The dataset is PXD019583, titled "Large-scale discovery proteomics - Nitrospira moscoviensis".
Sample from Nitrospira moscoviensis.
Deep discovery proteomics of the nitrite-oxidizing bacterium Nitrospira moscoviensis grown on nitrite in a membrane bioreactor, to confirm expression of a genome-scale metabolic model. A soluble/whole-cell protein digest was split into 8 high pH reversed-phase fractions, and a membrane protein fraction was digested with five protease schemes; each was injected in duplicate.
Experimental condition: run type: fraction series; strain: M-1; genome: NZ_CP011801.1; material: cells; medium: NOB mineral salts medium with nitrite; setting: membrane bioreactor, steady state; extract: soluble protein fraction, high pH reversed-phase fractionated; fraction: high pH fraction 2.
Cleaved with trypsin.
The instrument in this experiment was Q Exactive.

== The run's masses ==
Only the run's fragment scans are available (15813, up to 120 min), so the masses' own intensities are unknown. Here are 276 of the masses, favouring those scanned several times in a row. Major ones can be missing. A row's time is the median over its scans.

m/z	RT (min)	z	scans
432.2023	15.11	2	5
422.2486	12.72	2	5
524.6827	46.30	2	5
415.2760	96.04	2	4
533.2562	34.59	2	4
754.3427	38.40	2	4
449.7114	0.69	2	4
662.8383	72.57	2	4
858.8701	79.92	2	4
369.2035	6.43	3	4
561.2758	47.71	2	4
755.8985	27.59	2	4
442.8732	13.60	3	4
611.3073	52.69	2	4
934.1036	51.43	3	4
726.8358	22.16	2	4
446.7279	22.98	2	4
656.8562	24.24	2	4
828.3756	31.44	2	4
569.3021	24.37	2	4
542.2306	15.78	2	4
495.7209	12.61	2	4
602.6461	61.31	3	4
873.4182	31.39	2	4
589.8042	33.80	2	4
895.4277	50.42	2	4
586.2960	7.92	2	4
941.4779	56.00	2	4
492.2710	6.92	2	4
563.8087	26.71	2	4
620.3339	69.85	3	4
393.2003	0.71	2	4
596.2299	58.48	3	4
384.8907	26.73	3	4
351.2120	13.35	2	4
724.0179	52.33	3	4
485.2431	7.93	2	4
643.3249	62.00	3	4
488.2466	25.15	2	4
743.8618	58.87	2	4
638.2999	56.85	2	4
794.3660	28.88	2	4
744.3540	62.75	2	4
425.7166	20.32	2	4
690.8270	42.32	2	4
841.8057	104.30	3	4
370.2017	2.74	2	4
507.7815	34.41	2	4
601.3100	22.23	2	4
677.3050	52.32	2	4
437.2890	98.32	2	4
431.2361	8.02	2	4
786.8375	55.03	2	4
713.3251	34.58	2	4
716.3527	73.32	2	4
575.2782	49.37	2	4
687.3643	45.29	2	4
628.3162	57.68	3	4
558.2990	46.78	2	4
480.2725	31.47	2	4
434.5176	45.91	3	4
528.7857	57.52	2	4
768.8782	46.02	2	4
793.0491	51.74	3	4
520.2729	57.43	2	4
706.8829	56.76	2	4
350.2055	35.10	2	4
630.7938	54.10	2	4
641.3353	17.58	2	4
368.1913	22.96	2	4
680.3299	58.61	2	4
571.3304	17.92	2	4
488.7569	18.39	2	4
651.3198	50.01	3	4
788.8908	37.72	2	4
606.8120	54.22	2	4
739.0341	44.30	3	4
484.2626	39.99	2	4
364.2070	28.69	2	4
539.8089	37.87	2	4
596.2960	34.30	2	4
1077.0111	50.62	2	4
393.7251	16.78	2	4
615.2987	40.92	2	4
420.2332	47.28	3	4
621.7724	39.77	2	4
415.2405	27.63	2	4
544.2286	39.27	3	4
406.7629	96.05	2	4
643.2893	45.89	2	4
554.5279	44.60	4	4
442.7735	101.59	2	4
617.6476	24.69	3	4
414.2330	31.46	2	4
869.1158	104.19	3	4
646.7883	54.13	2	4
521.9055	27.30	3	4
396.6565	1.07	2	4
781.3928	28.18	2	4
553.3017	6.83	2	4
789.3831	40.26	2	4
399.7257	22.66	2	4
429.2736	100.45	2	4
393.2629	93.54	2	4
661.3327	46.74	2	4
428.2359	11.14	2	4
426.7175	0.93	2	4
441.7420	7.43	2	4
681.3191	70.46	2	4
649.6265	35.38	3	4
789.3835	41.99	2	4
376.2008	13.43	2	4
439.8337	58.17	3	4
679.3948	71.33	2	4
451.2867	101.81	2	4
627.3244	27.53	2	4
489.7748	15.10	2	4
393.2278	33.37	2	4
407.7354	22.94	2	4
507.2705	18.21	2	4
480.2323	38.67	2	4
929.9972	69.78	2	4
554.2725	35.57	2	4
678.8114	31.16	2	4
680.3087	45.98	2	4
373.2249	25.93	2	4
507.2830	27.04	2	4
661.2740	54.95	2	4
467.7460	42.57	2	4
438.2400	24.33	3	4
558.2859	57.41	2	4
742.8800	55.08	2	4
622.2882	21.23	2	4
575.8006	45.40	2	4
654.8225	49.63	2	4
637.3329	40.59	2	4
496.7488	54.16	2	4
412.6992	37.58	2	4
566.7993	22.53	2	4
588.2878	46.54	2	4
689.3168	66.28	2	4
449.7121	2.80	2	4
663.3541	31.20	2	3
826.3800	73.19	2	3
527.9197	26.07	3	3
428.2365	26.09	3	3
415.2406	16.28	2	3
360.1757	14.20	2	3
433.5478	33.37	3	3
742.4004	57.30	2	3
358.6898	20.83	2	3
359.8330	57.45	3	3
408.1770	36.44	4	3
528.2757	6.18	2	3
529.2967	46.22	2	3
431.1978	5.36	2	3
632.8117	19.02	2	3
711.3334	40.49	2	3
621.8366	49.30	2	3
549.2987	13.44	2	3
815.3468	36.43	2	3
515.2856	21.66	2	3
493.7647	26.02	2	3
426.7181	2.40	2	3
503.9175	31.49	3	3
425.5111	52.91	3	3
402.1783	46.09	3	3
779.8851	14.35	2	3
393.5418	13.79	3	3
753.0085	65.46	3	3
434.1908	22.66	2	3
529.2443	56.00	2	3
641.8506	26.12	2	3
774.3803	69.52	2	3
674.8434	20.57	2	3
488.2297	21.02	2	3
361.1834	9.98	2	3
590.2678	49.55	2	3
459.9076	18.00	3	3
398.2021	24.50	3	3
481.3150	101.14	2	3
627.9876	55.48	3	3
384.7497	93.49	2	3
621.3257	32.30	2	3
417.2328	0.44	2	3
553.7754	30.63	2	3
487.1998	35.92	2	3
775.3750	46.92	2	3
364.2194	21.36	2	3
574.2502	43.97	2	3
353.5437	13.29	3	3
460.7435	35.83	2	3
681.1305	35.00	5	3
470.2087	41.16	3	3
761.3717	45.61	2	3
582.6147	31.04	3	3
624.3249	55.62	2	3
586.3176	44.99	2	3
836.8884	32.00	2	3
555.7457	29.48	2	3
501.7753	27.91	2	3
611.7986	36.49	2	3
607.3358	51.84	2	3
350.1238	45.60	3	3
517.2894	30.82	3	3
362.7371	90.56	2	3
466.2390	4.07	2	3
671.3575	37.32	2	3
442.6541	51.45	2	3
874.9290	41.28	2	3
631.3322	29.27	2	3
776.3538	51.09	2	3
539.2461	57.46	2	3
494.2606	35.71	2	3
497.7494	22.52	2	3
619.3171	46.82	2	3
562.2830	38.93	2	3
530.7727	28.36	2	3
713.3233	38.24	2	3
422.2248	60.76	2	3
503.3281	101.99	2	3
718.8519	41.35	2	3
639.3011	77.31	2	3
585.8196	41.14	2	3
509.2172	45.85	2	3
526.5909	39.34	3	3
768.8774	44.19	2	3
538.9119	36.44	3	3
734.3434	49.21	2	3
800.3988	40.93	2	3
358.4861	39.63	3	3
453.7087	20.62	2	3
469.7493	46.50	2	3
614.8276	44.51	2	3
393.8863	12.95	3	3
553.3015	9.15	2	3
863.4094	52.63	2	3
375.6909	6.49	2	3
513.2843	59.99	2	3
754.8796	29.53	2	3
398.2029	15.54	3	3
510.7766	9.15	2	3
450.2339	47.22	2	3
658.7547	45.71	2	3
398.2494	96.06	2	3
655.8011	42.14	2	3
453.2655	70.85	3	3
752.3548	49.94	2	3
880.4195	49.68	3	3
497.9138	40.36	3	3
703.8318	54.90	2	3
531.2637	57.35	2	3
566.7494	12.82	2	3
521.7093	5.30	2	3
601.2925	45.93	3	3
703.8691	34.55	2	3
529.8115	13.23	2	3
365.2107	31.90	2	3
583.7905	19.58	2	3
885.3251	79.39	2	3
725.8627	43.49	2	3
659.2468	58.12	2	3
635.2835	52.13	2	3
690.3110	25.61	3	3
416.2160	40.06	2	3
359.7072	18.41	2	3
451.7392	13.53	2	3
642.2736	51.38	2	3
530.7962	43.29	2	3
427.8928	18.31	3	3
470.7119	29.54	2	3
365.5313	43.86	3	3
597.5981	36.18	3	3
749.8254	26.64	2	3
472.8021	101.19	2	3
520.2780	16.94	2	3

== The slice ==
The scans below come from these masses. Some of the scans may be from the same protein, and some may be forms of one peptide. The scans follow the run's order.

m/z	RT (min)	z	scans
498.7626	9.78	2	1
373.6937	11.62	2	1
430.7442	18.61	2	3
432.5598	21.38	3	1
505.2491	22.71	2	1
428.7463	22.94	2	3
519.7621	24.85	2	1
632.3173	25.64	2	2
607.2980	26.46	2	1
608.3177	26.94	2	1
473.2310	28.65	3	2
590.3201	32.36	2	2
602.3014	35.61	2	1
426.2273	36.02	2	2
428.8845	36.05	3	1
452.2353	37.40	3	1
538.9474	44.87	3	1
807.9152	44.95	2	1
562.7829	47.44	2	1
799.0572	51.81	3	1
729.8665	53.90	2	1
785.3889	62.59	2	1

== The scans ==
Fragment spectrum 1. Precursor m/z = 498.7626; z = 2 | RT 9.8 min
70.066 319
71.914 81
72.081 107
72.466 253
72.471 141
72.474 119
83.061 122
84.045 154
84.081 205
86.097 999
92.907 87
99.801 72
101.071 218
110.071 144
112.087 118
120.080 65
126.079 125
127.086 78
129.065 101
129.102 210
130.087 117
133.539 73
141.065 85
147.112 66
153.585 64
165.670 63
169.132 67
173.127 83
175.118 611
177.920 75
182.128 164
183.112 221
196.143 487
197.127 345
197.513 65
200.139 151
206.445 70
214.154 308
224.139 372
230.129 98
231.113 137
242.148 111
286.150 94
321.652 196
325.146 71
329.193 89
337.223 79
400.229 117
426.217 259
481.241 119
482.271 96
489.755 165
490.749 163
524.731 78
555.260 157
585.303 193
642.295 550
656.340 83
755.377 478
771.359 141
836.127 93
Assignments: 175.118 [y1 +R] | 426.217 [y3 +NH] | 555.260 [y4 +E] | 642.295 [y5 +S] | 321.652 [y5++] | 755.377 [y6 +L] | 242.148 [b2 +QL] | 224.139 [b2-H2O] | 337.223 [b3-H2O] | 101.071 [a1] | 214.154 [a2] | 489.755 [prec-H2O++] | 84.045 [Imm-E-H2O] | 86.097 [Imm-L/I] | 110.071 [Imm-H] | 112.087 [Imm-R-NH3]
Ranked matches:
- QLLSENHR	99%
From: Type I restriction enzyme endonuclease subunit (NITMOv2_1464, A0A0K2GA96)

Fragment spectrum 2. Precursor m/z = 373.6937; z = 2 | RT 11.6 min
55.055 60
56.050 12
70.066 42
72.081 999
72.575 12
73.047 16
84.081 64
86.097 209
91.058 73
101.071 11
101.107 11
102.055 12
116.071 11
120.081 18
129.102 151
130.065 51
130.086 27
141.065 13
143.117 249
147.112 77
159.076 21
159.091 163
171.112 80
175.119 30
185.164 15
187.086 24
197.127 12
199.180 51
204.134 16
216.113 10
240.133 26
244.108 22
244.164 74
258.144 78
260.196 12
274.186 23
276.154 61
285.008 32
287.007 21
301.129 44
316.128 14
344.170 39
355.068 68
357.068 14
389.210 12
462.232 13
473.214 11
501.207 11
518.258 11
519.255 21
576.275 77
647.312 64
Assignments: 147.112 [y1 +K] | 276.154 [y2 +E] | 462.232 [y3 +W] | 519.255 [y4 +G] | 576.275 [y5 +G] | 647.312 [y6 +A] | 171.112 [b2 +VA] | 129.102 [y1-H2O] | 130.086 [y1-NH3] | 258.144 [y2-H2O] | 143.117 [a2] | 216.113 [internal GW-CO] | 244.108 [internal GW] | 301.129 [internal GGW] | 316.128 [internal WE] | 72.081 [Imm-V] | 84.081 [Imm-K-NH3] | 101.107 [Imm-K] | 102.055 [Imm-E] | 159.091 [Imm-W]
Ranked matches:
- VAGGWEK	99%
From: Putative Ubiquinone/menaquinone biosynthesis methyltransferase UbiE (NITMOv2_4119, A0A0K2GHU6)

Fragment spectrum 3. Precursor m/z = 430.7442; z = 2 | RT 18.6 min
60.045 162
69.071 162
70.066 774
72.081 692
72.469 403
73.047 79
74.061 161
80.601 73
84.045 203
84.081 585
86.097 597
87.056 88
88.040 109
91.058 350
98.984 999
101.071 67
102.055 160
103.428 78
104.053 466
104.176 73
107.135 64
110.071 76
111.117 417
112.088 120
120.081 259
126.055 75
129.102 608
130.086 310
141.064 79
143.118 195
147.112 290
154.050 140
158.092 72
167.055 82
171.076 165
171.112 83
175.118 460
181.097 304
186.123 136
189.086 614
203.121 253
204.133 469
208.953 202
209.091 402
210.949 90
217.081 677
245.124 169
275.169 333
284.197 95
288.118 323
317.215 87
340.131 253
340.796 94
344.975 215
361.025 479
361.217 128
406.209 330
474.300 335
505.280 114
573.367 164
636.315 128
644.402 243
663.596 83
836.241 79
Assignments: 175.118 [y1 +R] | 361.217 [y3 +VS] | 474.300 [y4 +L] | 573.367 [y5 +V] | 644.402 [y6 +A] | 217.081 [b2 +SE] | 288.118 [b3 +A] | 158.092 [y1-NH3] | 245.124 [y2-NH3] | 60.045 [a1] | 189.086 [a2] | 284.197 [internal AVL] | 72.081 [Imm-V] | 84.045 [Imm-E-H2O] | 86.097 [Imm-L/I] | 102.055 [Imm-E] | 112.088 [Imm-R-NH3]
Ranked matches:
- SEAVLVSR	99%
From: Type I restriction enzyme endonuclease subunit (NITMOv2_1464, A0A0K2GA96)

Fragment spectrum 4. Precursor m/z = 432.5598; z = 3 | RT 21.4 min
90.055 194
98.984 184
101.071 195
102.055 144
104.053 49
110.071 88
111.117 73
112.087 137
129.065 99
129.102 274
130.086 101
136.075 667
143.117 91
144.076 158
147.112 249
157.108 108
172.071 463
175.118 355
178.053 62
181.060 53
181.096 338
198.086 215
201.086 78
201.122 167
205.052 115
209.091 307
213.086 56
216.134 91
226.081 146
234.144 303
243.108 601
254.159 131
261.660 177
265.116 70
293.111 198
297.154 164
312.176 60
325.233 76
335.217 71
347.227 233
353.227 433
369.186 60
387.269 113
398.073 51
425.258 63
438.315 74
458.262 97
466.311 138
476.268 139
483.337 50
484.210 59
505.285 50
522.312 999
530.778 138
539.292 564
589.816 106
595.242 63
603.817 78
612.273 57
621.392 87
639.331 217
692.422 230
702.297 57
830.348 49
Assignments: 90.055 [y1 +A] | 702.297 [y6] | 830.348 [y7 +Q] | 254.159 [b2 +RP] | 353.227 [b3 +V] | 466.311 [b4 +L] | 539.292 [b9++] | 603.817 [b10++ +E] | 201.086 [y2-H2O] | 335.217 [b3-H2O] | 530.778 [b9-NH3++] | 325.233 [a3] | 438.315 [a4] | 101.071 [Imm-Q] | 102.055 [Imm-E] | 112.087 [Imm-R-NH3]
Ranked matches:
- RPVLQDRPDEA	99%
From: N-acetyltransferase, GNAT family (NITMOv2_0247, A0A0K2G6T5)

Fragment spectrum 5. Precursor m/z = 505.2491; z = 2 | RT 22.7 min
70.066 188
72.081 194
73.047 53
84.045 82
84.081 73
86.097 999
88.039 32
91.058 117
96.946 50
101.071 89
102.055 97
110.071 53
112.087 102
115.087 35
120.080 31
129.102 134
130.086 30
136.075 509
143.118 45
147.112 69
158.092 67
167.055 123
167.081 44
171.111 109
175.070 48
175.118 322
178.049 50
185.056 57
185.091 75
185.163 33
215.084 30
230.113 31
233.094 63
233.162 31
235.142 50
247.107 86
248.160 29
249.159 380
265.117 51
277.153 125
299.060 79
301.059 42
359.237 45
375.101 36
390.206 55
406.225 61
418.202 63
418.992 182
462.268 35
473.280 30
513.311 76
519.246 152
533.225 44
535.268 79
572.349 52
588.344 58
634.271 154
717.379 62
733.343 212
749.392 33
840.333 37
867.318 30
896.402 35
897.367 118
Assignments: 175.118 [y1 +R] | 390.206 [y3 +TN] | 519.246 [y4 +E] | 634.271 [y5 +D] | 733.343 [y6 +V] | 896.402 [y7 +Y] | 277.153 [b2 +LY] | 158.092 [y1-NH3] | 249.159 [a2] | 72.081 [Imm-V] | 84.045 [Imm-E-H2O] | 86.097 [Imm-L/I] | 88.039 [Imm-D] | 102.055 [Imm-E] | 112.087 [Imm-R-NH3] | 136.075 [Imm-Y]
Ranked matches:
- LYVDETNR	99%
From: N-acetyltransferase, GNAT family (NITMOv2_0247, A0A0K2G6T5)

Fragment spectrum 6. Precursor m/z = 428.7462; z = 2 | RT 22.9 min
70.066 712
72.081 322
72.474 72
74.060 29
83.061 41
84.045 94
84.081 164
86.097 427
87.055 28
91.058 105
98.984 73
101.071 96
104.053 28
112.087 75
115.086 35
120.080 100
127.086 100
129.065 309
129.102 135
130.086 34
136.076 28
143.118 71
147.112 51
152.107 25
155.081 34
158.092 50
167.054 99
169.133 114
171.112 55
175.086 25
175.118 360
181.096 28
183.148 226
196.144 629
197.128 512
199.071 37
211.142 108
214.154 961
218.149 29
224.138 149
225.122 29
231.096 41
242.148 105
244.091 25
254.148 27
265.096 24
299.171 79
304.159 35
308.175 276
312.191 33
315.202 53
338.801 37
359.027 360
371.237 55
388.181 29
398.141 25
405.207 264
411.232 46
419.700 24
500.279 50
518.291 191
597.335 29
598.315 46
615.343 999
Assignments: 175.118 [y1 +R] | 304.159 [y2 +E] | 405.207 [y3 +T] | 518.291 [y4 +L] | 615.343 [y5 +P] | 308.175 [y5++] | 242.148 [b2 +QI] | 158.092 [y1-NH3] | 388.181 [y3-NH3] | 500.279 [y4-H2O] | 597.335 [y5-H2O] | 598.315 [y5-NH3] | 299.171 [y5-H2O++] | 224.138 [b2-H2O] | 225.122 [b2-NH3] | 101.071 [a1] | 214.154 [a2] | 183.148 [internal IP-CO] | 211.142 [internal IP] | 231.096 [internal TE] | 312.191 [internal PLT] | 70.066 [Imm-P] | 74.060 [Imm-T] | 84.045 [Imm-E-H2O] | 86.097 [Imm-L/I] | 112.087 [Imm-R-NH3]
Ranked matches:
- QIPLTER	99%
From: Outer membrane protein assembly factor BamA (NITMOv2_3540, A0A0K2GH52)

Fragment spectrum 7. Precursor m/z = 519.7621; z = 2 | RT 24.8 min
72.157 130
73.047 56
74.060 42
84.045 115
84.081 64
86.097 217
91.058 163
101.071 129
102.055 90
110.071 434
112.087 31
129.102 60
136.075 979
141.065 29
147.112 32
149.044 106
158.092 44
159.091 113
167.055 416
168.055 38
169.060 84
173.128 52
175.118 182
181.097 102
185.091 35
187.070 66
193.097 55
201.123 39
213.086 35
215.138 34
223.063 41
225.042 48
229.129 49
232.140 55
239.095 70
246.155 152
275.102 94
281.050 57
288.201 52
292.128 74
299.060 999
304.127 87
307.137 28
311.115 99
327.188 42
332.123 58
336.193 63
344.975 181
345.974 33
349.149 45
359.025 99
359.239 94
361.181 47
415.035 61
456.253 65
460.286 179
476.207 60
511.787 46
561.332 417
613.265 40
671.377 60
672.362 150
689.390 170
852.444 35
Assignments: 175.118 [y1 +R] | 246.155 [y2 +A] | 359.239 [y3 +L] | 460.286 [y4 +T] | 561.332 [y5 +T] | 689.390 [y6 +Q] | 187.070 [b2 +EG] | 158.092 [y1-NH3] | 229.129 [y2-NH3] | 671.377 [y6-H2O] | 672.362 [y6-NH3] | 336.193 [y6-H2O++] | 169.060 [b2-H2O] | 332.123 [b3-H2O] | 102.055 [a1] | 349.149 [internal GYQ] | 74.060 [Imm-T] | 84.045 [Imm-E-H2O] | 86.097 [Imm-L/I] | 101.071 [Imm-Q] | 112.087 [Imm-R-NH3] | 136.075 [Imm-Y]
Ranked matches:
- EGYQTTLAR	99%
From: Alkaline phosphatase synthesis transcriptional regulatory protein PhoP (phoP, A0A0K2GJF5)

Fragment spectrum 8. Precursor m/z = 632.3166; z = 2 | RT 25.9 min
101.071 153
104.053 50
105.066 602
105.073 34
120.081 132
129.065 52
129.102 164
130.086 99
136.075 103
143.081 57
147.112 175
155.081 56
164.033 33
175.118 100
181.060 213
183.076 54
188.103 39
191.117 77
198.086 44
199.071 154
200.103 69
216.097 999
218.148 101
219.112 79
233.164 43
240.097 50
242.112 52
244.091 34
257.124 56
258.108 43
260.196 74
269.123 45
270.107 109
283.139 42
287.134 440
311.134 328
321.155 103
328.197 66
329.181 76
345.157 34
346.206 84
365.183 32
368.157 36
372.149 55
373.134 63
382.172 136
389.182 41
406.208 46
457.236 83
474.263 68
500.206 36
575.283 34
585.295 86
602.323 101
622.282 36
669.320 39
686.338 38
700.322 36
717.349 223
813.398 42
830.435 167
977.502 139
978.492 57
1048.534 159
Assignments: 147.112 [y1 +K] | 218.148 [y2 +A] | 346.206 [y3 +Q] | 474.263 [y4 +Q] | 602.323 [y5 +Q] | 717.349 [y6 +D] | 830.435 [y7 +L] | 977.502 [y8 +F] | 1048.534 [y9 +A] | 216.097 [b2 +SQ] | 287.134 [b3 +A] | 129.102 [y1-H2O] | 130.086 [y1-NH3] | 328.197 [y3-H2O] | 329.181 [y3-NH3] | 457.236 [y4-NH3] | 585.295 [y5-NH3] | 700.322 [y6-NH3] | 813.398 [y7-NH3] | 198.086 [b2-H2O] | 199.071 [b2-NH3] | 269.123 [b3-H2O] | 270.107 [b3-NH3] | 188.103 [a2] | 191.117 [internal AF-CO] | 200.103 [internal QA] | 219.112 [internal AF] | 244.091 [internal DQ] | 257.124 [internal QQ] | 372.149 [internal DQQ] | 500.206 [internal DQQQ] | 101.071 [Imm-Q] | 120.081 [Imm-F]
Ranked matches:
- SQAFLDQQQAK	99%
From: Outer membrane protein assembly factor BamA (NITMOv2_3540, A0A0K2GH52)

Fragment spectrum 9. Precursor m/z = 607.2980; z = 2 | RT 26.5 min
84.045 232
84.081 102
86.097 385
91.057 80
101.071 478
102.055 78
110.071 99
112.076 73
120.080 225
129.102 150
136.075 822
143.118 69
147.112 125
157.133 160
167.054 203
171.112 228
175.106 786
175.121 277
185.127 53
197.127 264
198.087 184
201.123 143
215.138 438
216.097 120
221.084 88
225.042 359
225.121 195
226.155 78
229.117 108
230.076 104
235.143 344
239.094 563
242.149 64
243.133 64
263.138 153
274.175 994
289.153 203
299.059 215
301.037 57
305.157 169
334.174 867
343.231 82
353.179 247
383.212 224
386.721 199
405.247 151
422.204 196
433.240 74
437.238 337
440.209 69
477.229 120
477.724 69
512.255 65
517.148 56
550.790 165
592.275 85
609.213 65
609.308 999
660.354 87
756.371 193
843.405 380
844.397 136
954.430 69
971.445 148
Assignments: 175.121 [y1 +R] | 383.212 [y3 +AH] | 512.255 [y4 +E] | 609.308 [y5 +P] | 305.157 [y5++] | 756.371 [y6 +F] | 843.405 [y7 +S] | 422.204 [y7++] | 243.133 [b2 +EL] | 592.275 [y5-NH3] | 954.430 [y8-NH3] | 477.229 [y8-H2O++] | 477.724 [y8-NH3++] | 225.121 [b2-H2O] | 353.179 [b3-H2O] | 440.209 [b4-H2O] | 102.055 [a1] | 215.138 [a2] | 84.045 [Imm-E-H2O] | 86.097 [Imm-L/I] | 101.071 [Imm-Q] | 110.071 [Imm-H] | 120.080 [Imm-F]
Ranked matches:
- ELQSFPEAHR	99%
From: Phenylalanine--tRNA ligase alpha subunit (pheS, A0A0K2G826)

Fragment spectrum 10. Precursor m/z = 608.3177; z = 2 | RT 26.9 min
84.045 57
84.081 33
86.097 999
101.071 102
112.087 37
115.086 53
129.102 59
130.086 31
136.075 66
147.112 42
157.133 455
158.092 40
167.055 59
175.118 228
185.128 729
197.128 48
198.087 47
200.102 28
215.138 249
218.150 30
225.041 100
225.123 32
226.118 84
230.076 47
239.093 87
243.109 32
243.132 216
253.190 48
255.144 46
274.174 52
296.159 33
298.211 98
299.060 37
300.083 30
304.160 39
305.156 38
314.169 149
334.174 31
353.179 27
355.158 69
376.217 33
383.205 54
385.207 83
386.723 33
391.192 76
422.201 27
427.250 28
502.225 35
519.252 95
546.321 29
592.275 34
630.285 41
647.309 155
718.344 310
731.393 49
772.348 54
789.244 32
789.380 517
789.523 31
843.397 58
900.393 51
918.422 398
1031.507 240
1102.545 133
Assignments: 175.118 [y1 +R] | 304.160 [y2 +E] | 391.192 [y3 +S] | 519.252 [y4 +Q] | 647.309 [y5 +Q] | 718.344 [y6 +A] | 789.380 [y7 +A] | 918.422 [y8 +E] | 1031.507 [y9 +L] | 1102.545 [y10 +A] | 185.128 [b2 +IA] | 298.211 [b3 +L] | 427.250 [b4 +E] | 158.092 [y1-NH3] | 502.225 [y4-NH3] | 630.285 [y5-NH3] | 772.348 [y7-NH3] | 157.133 [a2] | 200.102 [internal AQ] | 215.138 [internal LE-CO] | 225.123 [internal LE-H2O] | 243.132 [internal LE] | 296.159 [internal ALE-H2O] | 314.169 [internal ALE] | 385.207 [internal ALEA] | 84.045 [Imm-E-H2O] | 86.097 [Imm-L/I] | 101.071 [Imm-Q] | 112.087 [Imm-R-NH3]
Ranked matches:
- IALEAAQQSER	99%
From: Ribosomal RNA small subunit methyltransferase E (NITMOv2_2478, A0A0K2GD58)

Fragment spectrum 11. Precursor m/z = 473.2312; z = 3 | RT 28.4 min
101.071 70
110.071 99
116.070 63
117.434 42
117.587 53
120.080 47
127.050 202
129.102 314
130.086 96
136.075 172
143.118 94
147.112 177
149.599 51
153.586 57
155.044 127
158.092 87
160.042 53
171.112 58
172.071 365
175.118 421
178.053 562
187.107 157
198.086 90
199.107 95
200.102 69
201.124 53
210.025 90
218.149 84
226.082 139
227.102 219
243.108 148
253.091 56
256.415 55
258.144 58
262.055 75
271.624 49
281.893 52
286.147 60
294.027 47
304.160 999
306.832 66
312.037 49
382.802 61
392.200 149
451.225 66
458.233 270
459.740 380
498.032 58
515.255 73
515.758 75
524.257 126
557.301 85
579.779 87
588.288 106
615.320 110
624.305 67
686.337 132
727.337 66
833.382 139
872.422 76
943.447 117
Assignments: 175.118 [y1 +R] | 304.160 [y2 +E] | 459.740 [y7++] | 524.257 [y8++ +E] | 588.288 [y9++ +Q] | 172.071 [b2 +GN] | 243.108 [b3 +A] | 158.092 [y1-NH3] | 286.147 [y2-H2O] | 451.225 [y7-NH3++] | 515.255 [y8-H2O++] | 579.779 [y9-NH3++] | 155.044 [b2-NH3] | 226.082 [b3-NH3] | 199.107 [internal EP-CO] | 200.102 [internal AQ] | 227.102 [internal EP] | 615.320 [internal PFRVD] | 101.071 [Imm-Q] | 120.080 [Imm-F] | 515.758 [y8-H2O++ M+1]
Ranked matches:
- GNAQEPFRVDER	99%
From: Phenylalanine--tRNA ligase alpha subunit (pheS, A0A0K2G826)

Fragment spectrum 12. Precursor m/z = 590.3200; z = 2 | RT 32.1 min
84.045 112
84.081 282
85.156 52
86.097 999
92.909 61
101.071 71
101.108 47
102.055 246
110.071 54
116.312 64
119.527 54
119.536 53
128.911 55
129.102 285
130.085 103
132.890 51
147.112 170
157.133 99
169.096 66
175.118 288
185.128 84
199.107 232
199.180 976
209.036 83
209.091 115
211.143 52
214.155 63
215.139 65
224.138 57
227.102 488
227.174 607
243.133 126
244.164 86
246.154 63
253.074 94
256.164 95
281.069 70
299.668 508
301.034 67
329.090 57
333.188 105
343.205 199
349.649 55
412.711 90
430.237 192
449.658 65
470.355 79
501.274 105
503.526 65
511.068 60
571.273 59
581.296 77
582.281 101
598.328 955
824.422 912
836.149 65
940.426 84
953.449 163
Assignments: 175.118 [y1 +R] | 246.154 [y2 +A] | 343.205 [y3 +P] | 430.237 [y4 +S] | 501.274 [y5 +A] | 598.328 [y6 +P] | 299.668 [y6++] | 824.422 [y8 +PE] | 412.711 [y8++] | 227.174 [b2 +LL] | 581.296 [y6-NH3] | 199.180 [a2] | 169.096 [internal PA] | 199.107 [internal EP-CO] | 209.091 [internal EP-H2O] | 215.139 [internal LE-CO] | 227.102 [internal EP] | 243.133 [internal LE] | 84.045 [Imm-E-H2O] | 86.097 [Imm-L/I] | 102.055 [Imm-E]
Ranked matches:
- LLEPEPASPAR	99%
From: Alkaline phosphatase synthesis transcriptional regulatory protein PhoP (phoP, A0A0K2GJF5)

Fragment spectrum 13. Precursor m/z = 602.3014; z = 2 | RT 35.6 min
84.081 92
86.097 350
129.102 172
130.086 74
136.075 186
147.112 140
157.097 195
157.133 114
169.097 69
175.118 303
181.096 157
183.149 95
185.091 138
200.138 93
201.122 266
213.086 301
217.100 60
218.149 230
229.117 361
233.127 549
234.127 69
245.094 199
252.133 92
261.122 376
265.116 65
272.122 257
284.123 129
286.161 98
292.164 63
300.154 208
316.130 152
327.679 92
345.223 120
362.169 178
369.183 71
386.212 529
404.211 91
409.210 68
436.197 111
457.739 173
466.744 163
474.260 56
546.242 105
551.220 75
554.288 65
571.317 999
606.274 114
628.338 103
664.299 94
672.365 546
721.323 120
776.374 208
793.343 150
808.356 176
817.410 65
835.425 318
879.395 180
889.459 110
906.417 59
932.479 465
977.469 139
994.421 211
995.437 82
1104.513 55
Assignments: 175.118 [y1 +R] | 345.223 [y3 +AV] | 474.260 [y4 +E] | 571.317 [y5 +P] | 286.161 [y5++] | 672.365 [y6 +T] | 835.425 [y7 +Y] | 932.479 [y8 +P] | 466.744 [y8++] | 157.097 [b2 +VG] | 272.122 [b3 +D] | 554.288 [y5-NH3] | 327.679 [y6-H2O++] | 817.410 [y7-H2O] | 409.210 [y7-H2O++] | 457.739 [y8-H2O++] | 129.102 [a2] | 362.169 [internal PYT] | 136.075 [Imm-Y]
Ranked matches:
- VGDPYTPEAVR	99%
From: Outer membrane protein assembly factor BamA (NITMOv2_3540, A0A0K2GH52)
Probably mixed in: VEAIEYDPNR, charge 2, m/z 603.29; its peaks: 229.117 [b2] | 300.154 [b3] | 386.212 [y3] | 664.299 [y5] | 793.343 [y6] | 977.469 [y8]

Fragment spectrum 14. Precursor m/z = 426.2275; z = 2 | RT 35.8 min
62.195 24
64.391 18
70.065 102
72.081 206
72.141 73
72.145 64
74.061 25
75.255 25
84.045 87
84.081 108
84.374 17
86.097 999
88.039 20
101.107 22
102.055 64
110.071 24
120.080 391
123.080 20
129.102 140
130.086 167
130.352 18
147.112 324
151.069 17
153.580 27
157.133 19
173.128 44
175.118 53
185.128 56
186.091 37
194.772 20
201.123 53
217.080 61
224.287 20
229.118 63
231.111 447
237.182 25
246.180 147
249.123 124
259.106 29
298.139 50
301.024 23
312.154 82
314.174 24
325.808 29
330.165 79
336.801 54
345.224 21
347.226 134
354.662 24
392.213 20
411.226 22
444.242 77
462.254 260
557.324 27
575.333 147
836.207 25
Assignments: 147.112 [y1 +K] | 246.180 [y2 +V] | 347.226 [y3 +T] | 462.254 [y4 +D] | 575.333 [y5 +L] | 129.102 [y1-H2O] | 130.086 [y1-NH3] | 444.242 [y4-H2O] | 557.324 [y5-H2O] | 259.106 [b2-H2O] | 102.055 [a1] | 249.123 [a2] | 173.128 [internal TV-CO] | 201.123 [internal TV] | 217.080 [internal DT] | 229.118 [internal LD] | 312.154 [internal LDT-H2O] | 330.165 [internal LDT] | 72.081 [Imm-V] | 74.061 [Imm-T] | 84.045 [Imm-E-H2O] | 84.081 [Imm-K-NH3] | 86.097 [Imm-L/I] | 88.039 [Imm-D] | 101.107 [Imm-K] | 120.080 [Imm-F]
Ranked matches:
- EFLDTVK	99%
From: Phenylalanine--tRNA ligase alpha subunit (pheS, A0A0K2G826)

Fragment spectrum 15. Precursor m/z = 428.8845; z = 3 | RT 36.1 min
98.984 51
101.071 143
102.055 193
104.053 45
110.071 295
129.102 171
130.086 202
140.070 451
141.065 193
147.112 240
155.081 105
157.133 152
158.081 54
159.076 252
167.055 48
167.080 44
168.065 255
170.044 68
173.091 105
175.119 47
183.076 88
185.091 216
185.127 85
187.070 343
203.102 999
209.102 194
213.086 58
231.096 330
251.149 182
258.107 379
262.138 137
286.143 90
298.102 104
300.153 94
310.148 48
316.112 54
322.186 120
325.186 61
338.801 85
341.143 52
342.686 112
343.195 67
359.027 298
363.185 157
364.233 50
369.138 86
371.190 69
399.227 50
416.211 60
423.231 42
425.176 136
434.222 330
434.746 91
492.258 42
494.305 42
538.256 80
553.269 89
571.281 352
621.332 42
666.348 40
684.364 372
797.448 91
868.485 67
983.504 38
Assignments: 147.112 [y1 +K] | 262.138 [y2 +D] | 363.185 [y3 +T] | 434.222 [y4 +A] | 571.281 [y5 +H] | 286.143 [y5++] | 684.364 [y6 +L] | 342.686 [y6++] | 797.448 [y7 +I] | 399.227 [y7++] | 868.485 [y8 +A] | 434.746 [y8++] | 983.504 [y9 +D] | 492.258 [y9++] | 231.096 [b2 +TE] | 129.102 [y1-H2O] | 130.086 [y1-NH3] | 173.091 [y3-H2O++] | 416.211 [y4-H2O] | 209.102 [y4-NH3++] | 553.269 [y5-H2O] | 666.348 [y6-H2O] | 213.086 [b2-H2O] | 203.102 [a2] | 157.133 [internal AI-CO] | 159.076 [internal AD-CO] | 185.127 [internal AI] | 187.070 [internal AD] | 251.149 [internal LH] | 258.107 [internal ADA] | 298.102 [internal EAD-H2O] | 300.153 [internal DAI] | 310.148 [internal HAT] | 316.112 [internal EAD] | 322.186 [internal LHA] | 364.233 [internal ILH] | 371.190 [internal ADAI] | 423.231 [internal LHAT] | 425.176 [internal HATD] | 102.055 [Imm-E] | 110.071 [Imm-H]
Ranked matches:
- TEADAILHATDK	99%
From: Chaperone protein DnaK (dnaK, A0A0K2GIK4)

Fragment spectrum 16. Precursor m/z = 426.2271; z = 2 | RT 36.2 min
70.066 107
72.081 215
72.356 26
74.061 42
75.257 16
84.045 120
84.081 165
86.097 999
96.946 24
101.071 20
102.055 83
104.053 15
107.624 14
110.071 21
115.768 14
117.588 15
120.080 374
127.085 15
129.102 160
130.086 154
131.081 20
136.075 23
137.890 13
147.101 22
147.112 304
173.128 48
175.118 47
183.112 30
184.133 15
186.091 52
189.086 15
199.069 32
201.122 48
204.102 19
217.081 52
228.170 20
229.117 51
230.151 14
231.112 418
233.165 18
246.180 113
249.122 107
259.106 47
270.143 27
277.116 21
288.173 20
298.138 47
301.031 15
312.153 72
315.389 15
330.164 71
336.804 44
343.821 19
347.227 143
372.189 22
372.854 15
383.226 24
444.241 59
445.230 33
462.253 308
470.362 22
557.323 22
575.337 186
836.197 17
The same precursor as scan 14 and at about the same time. The peaks in common include that scan's y1, y2, y3, y4 and y5.
Assignments: 147.112 [y1 +K] | 246.180 [y2 +V] | 347.227 [y3 +T] | 462.253 [y4 +D] | 575.337 [y5 +L] | 288.173 [y5++] | 277.116 [b2 +EF] | 129.102 [y1-H2O] | 130.086 [y1-NH3] | 228.170 [y2-H2O] | 444.241 [y4-H2O] | 445.230 [y4-NH3] | 557.323 [y5-H2O] | 259.106 [b2-H2O] | 372.189 [b3-H2O] | 102.055 [a1] | 249.122 [a2] | 173.128 [internal TV-CO] | 183.112 [internal TV-H2O] | 189.086 [internal DT-CO] | 199.069 [internal DT-H2O] | 201.122 [internal TV] | 217.081 [internal DT] | 229.117 [internal LD] | 312.153 [internal LDT-H2O] | 330.164 [internal LDT] | 72.081 [Imm-V] | 74.061 [Imm-T] | 84.045 [Imm-E-H2O] | 84.081 [Imm-K-NH3] | 86.097 [Imm-L/I] | 120.080 [Imm-F]
Ranked matches:
- EFLDTVK	99%
From: Phenylalanine--tRNA ligase alpha subunit (pheS, A0A0K2G826)

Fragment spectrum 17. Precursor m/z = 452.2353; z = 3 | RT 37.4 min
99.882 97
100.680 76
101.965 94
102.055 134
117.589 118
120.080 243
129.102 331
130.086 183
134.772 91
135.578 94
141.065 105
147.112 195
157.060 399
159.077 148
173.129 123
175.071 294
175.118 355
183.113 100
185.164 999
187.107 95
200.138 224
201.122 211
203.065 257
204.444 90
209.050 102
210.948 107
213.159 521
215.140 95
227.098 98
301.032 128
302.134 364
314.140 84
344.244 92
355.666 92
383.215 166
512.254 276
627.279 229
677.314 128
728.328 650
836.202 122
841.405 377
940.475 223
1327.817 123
Assignments: 175.118 [y1 +R] | 383.215 [y3 +AH] | 512.254 [y4 +E] | 627.279 [y5 +D] | 314.140 [y5++] | 728.328 [y6 +T] | 841.405 [y7 +L] | 940.475 [y8 +V] | 203.065 [b2 +SD] | 302.134 [b3 +V] | 355.666 [y6-H2O++] | 175.071 [a2] | 102.055 [Imm-E]
Ranked matches:
- SDVIVLTDEAHR	99%
From: Type I restriction enzyme endonuclease subunit (NITMOv2_1464, A0A0K2GA96)

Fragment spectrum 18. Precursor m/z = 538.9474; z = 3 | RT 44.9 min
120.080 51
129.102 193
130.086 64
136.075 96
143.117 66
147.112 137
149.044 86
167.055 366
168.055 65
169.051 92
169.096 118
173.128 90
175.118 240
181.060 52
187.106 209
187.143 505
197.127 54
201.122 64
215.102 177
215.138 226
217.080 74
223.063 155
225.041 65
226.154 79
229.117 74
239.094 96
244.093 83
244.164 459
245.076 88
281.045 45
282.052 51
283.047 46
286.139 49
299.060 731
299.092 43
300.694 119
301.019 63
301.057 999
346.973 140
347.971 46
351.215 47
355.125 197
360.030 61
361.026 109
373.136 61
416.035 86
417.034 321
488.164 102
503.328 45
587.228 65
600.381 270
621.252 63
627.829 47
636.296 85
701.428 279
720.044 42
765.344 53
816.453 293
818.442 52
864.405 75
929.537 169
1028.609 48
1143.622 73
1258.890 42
Assignments: 175.118 [y1 +R] | 503.328 [y4 +SLK] | 600.381 [y5 +P] | 300.694 [y5++] | 701.428 [y6 +T] | 351.215 [y6++] | 816.453 [y7 +D] | 929.537 [y8 +I] | 1028.609 [y9 +V] | 1143.622 [y10 +D] | 215.102 [b2 +VD] | 587.228 [b5 +EQD] | 627.829 [y11-NH3++] | 187.106 [a2] | 286.139 [internal TPS] | 355.125 [internal DEQ-H2O] | 373.136 [internal DEQ]
Ranked matches:
- VDEQDVIDTPSLKR	99%
From: Outer membrane protein assembly factor BamA (NITMOv2_3540, A0A0K2GH52)

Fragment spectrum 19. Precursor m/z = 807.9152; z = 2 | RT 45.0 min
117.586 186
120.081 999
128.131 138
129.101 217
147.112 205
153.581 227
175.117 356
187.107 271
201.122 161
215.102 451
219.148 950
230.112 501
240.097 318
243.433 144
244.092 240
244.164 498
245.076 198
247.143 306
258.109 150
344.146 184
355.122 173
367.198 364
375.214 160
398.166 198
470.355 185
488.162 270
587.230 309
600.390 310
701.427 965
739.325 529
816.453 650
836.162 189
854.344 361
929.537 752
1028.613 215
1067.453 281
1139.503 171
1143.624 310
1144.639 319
The same neutral mass as scan 18, at another charge and at about the same time. The peaks in common include that scan's b5, y1, y5, y6, y7, y8, y9 and y10.
Assignments: 175.117 [y1 +R] | 600.390 [y5] | 701.427 [y6 +T] | 816.453 [y7 +D] | 929.537 [y8 +I] | 1028.613 [y9 +V] | 1143.624 [y10 +D] | 215.102 [b2 +VD] | 344.146 [b3 +E] | 587.230 [b5 +QD] | 187.107 [a2] | 488.162 [internal DEQD]
Ranked matches:
- VDEQDVIDTPSLKR	99%
From: Outer membrane protein assembly factor BamA (NITMOv2_3540, A0A0K2GH52)
Probably mixed in: FVTGAANVDGAEDGYK, charge 2, m/z 807.37; its peaks: 147.112 [y1] | 247.143 [b2] | 367.198 [y3] | 739.325 [y7] | 854.344 [y8] | 1067.453 [y10]

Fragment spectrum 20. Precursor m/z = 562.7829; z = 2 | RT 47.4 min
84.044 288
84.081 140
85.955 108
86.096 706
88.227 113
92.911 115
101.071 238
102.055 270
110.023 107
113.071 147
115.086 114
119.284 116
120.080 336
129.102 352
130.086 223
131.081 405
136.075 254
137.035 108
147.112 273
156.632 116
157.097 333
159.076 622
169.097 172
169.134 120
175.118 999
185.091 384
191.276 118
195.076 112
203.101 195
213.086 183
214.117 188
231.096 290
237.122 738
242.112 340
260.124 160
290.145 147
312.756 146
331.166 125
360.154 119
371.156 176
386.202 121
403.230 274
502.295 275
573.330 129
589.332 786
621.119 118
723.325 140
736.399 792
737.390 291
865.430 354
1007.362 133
Assignments: 175.118 [y1 +R] | 290.145 [y2 +D] | 403.230 [y3 +L] | 502.295 [y4 +V] | 589.332 [y5 +S] | 736.399 [y6 +F] | 865.430 [y7 +E] | 159.076 [b2 +TG] | 260.124 [b3 +T] | 386.202 [y3-NH3] | 242.112 [b3-H2O] | 371.156 [b4-H2O] | 131.081 [a2] | 203.101 [internal TE-CO] | 213.086 [internal TE-H2O] | 231.096 [internal TE] | 84.044 [Imm-E-H2O] | 86.096 [Imm-L/I] | 102.055 [Imm-E] | 120.080 [Imm-F]
Ranked matches:
- TGTEFSVLDR	99%
From: Aminoglycoside phosphotransferase domain-containing protein (NITMOv2_3843, A0A0K2GHY0)

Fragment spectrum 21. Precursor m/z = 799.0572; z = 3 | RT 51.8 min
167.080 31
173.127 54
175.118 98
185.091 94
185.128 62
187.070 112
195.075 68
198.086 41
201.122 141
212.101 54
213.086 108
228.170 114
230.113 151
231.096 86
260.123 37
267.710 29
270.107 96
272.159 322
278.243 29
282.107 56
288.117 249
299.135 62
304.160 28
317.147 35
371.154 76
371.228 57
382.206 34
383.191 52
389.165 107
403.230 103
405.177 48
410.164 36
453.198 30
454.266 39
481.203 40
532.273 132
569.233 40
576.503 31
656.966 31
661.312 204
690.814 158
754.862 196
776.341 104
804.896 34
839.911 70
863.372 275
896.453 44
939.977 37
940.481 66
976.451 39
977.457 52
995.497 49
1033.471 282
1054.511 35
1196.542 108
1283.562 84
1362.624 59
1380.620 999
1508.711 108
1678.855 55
Assignments: 175.118 [y1 +R] | 304.160 [y2 +E] | 403.230 [y3 +V] | 532.273 [y4 +E] | 661.312 [y5 +E] | 776.341 [y6 +D] | 863.372 [y7 +S] | 976.451 [y8 +L] | 1033.471 [y9 +G] | 1196.542 [y10 +Y] | 1283.562 [y11 +S] | 1380.620 [y12 +P] | 690.814 [y12++] | 1508.711 [y13 +K] | 754.862 [y13++] | 839.911 [y15++ +AV] | 896.453 [y16++ +I] | 939.977 [y17++ +S] | 1054.511 [y19++ +TQ] | 288.117 [b3 +TGE] | 389.165 [b4 +T] | 1362.624 [y12-H2O] | 995.497 [y18-NH3++] | 270.107 [b3-H2O] | 371.154 [b4-H2O] | 260.123 [a3] | 167.080 [internal PS-H2O] | 173.127 [internal SI-CO] | 185.091 [internal PS] | 185.128 [internal IA] | 187.070 [internal GE] | 201.122 [internal SI] | 212.101 [internal TQ-H2O] | 213.086 [internal ET-H2O] | 228.170 [internal VK] | 230.113 [internal TQ] | 231.096 [internal ET] | 272.159 [internal SIA] | 299.135 [internal TQS-H2O] | 317.147 [internal TQS] | 371.228 [internal SIAV] | 405.177 [internal PSYG] | 940.481 [y17++ M+1]
Ranked matches:
- TGETQSIAVKPSYGLSDEEVER	99%
From: Chaperone protein DnaK (dnaK, A0A0K2GIK4)

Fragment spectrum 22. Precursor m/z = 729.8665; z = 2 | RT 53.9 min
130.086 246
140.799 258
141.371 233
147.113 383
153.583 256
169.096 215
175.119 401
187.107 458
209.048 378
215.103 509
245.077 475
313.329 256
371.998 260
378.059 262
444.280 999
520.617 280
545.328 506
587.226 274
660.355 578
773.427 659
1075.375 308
Against scan 19, the neutral mass is about 156.10 Da lighter. Shared peaks include that scan's b2 and b5. Moved by the same mass: that scan's y5 to 444.280 (y4 here), y6 to 545.328 (y5 here), y7 to 660.355 (y6 here), y8 to 773.427 (y7 here).
Assignments: 147.113 [y1 +K] | 444.280 [y4 +PSL] | 545.328 [y5 +T] | 660.355 [y6 +D] | 773.427 [y7 +I] | 215.103 [b2 +VD] | 587.226 [b5 +EQD] | 130.086 [y1-NH3] | 187.107 [a2] | 245.077 [internal DE]
Ranked matches:
- VDEQDVIDTPSLK	99%
From: Outer membrane protein assembly factor BamA (NITMOv2_3540, A0A0K2GH52)

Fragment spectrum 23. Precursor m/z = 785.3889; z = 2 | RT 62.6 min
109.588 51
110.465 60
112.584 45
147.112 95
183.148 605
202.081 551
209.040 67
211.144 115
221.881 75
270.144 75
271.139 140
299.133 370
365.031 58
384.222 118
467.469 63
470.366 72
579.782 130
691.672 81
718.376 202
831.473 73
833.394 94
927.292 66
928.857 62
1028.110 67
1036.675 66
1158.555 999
Assignments: 833.394 [y7] | 1158.555 [y10 +PLD] | 579.782 [y10++] | 202.081 [b2 +SN] | 299.133 [b3 +P] | 271.139 [a3] | 183.148 [internal PI-CO] | 211.144 [internal PI]
Ranked matches:
- SNPIPLDDLTAEER	90%
From: Addiction module component (NITMOv2_4749, A0A0K2GJJ0)

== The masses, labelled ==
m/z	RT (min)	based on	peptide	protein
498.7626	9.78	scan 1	QLLSENHR	Type I restriction enzyme endonuclease subunit (A0A0K2GA96)
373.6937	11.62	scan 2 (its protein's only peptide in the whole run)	VAGGWEK	Putative Ubiquinone/menaquinone biosynthesis methyltransferase UbiE (A0A0K2GHU6) (rests on one peptide)
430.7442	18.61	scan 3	SEAVLVSR	Type I restriction enzyme endonuclease subunit (A0A0K2GA96)
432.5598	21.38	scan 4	RPVLQDRPDEA	N-acetyltransferase, GNAT family (A0A0K2G6T5)
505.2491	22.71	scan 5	LYVDETNR	N-acetyltransferase, GNAT family (A0A0K2G6T5)
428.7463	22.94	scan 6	QIPLTER	Outer membrane protein assembly factor BamA (A0A0K2GH52)
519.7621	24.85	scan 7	EGYQTTLAR	phoP
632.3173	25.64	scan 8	SQAFLDQQQAK	Outer membrane protein assembly factor BamA (A0A0K2GH52)
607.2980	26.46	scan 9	ELQSFPEAHR	pheS
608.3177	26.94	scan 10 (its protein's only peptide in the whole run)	IALEAAQQSER	Ribosomal RNA small subunit methyltransferase E (A0A0K2GD58) (rests on one peptide)
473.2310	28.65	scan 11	GNAQEPFRVDER	pheS
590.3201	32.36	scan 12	LLEPEPASPAR	phoP
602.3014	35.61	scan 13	VGDPYTPEAVR	Outer membrane protein assembly factor BamA (A0A0K2GH52)
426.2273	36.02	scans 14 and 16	EFLDTVK	pheS
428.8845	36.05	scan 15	TEADAILHATDK	dnaK
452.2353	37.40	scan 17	SDVIVLTDEAHR	Type I restriction enzyme endonuclease subunit (A0A0K2GA96)
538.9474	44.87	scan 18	VDEQDVIDTPSLKR	Outer membrane protein assembly factor BamA (A0A0K2GH52)
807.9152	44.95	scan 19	VDEQDVIDTPSLKR	Outer membrane protein assembly factor BamA (A0A0K2GH52)
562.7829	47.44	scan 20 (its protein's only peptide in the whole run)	TGTEFSVLDR	Aminoglycoside phosphotransferase domain-containing protein (A0A0K2GHY0) (rests on one peptide)
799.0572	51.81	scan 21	TGETQSIAVKPSYGLSDEEVER	dnaK
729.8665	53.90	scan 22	VDEQDVIDTPSLK	Outer membrane protein assembly factor BamA (A0A0K2GH52)
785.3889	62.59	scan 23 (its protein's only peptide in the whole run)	SNPIPLDDLTAEER	Addiction module component (A0A0K2GJJ0) (rests on one peptide)

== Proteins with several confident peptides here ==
- Scans 1, 3 and 17: 3 peptides of Type I restriction enzyme endonuclease subunit (NITMOv2_1464, A0A0K2GA96). These scans cover residues 46-53, 366-373 and 392-403 of its 1060 residues.
- Scans 4 and 5: 2 peptides of N-acetyltransferase, GNAT family (NITMOv2_0247, A0A0K2G6T5). These scans cover residues 113-120 and 148-158 of its 158 residues.
- Scans 6, 8, 13, 18, 19 and 22: 5 peptides of Outer membrane protein assembly factor BamA (NITMOv2_3540, A0A0K2GH52). These scans cover residues 68-78, 140-150, 400-413 and 658-664 of its 780 residues.
- Scans 7 and 12: 2 peptides of Alkaline phosphatase synthesis transcriptional regulatory protein PhoP (phoP, A0A0K2GJF5). These scans cover residues 29-37 and 229-239 of its 240 residues.
- Scans 9, 11, 14 and 16: 3 peptides of Phenylalanine--tRNA ligase alpha subunit (pheS, A0A0K2G826). These scans cover residues 166-175, 186-197 and 264-270 of its 521 residues.
- Scans 15 and 21: 2 peptides of Chaperone protein DnaK (dnaK, A0A0K2GIK4). These scans cover residues 479-500 and 523-534 of its 606 residues.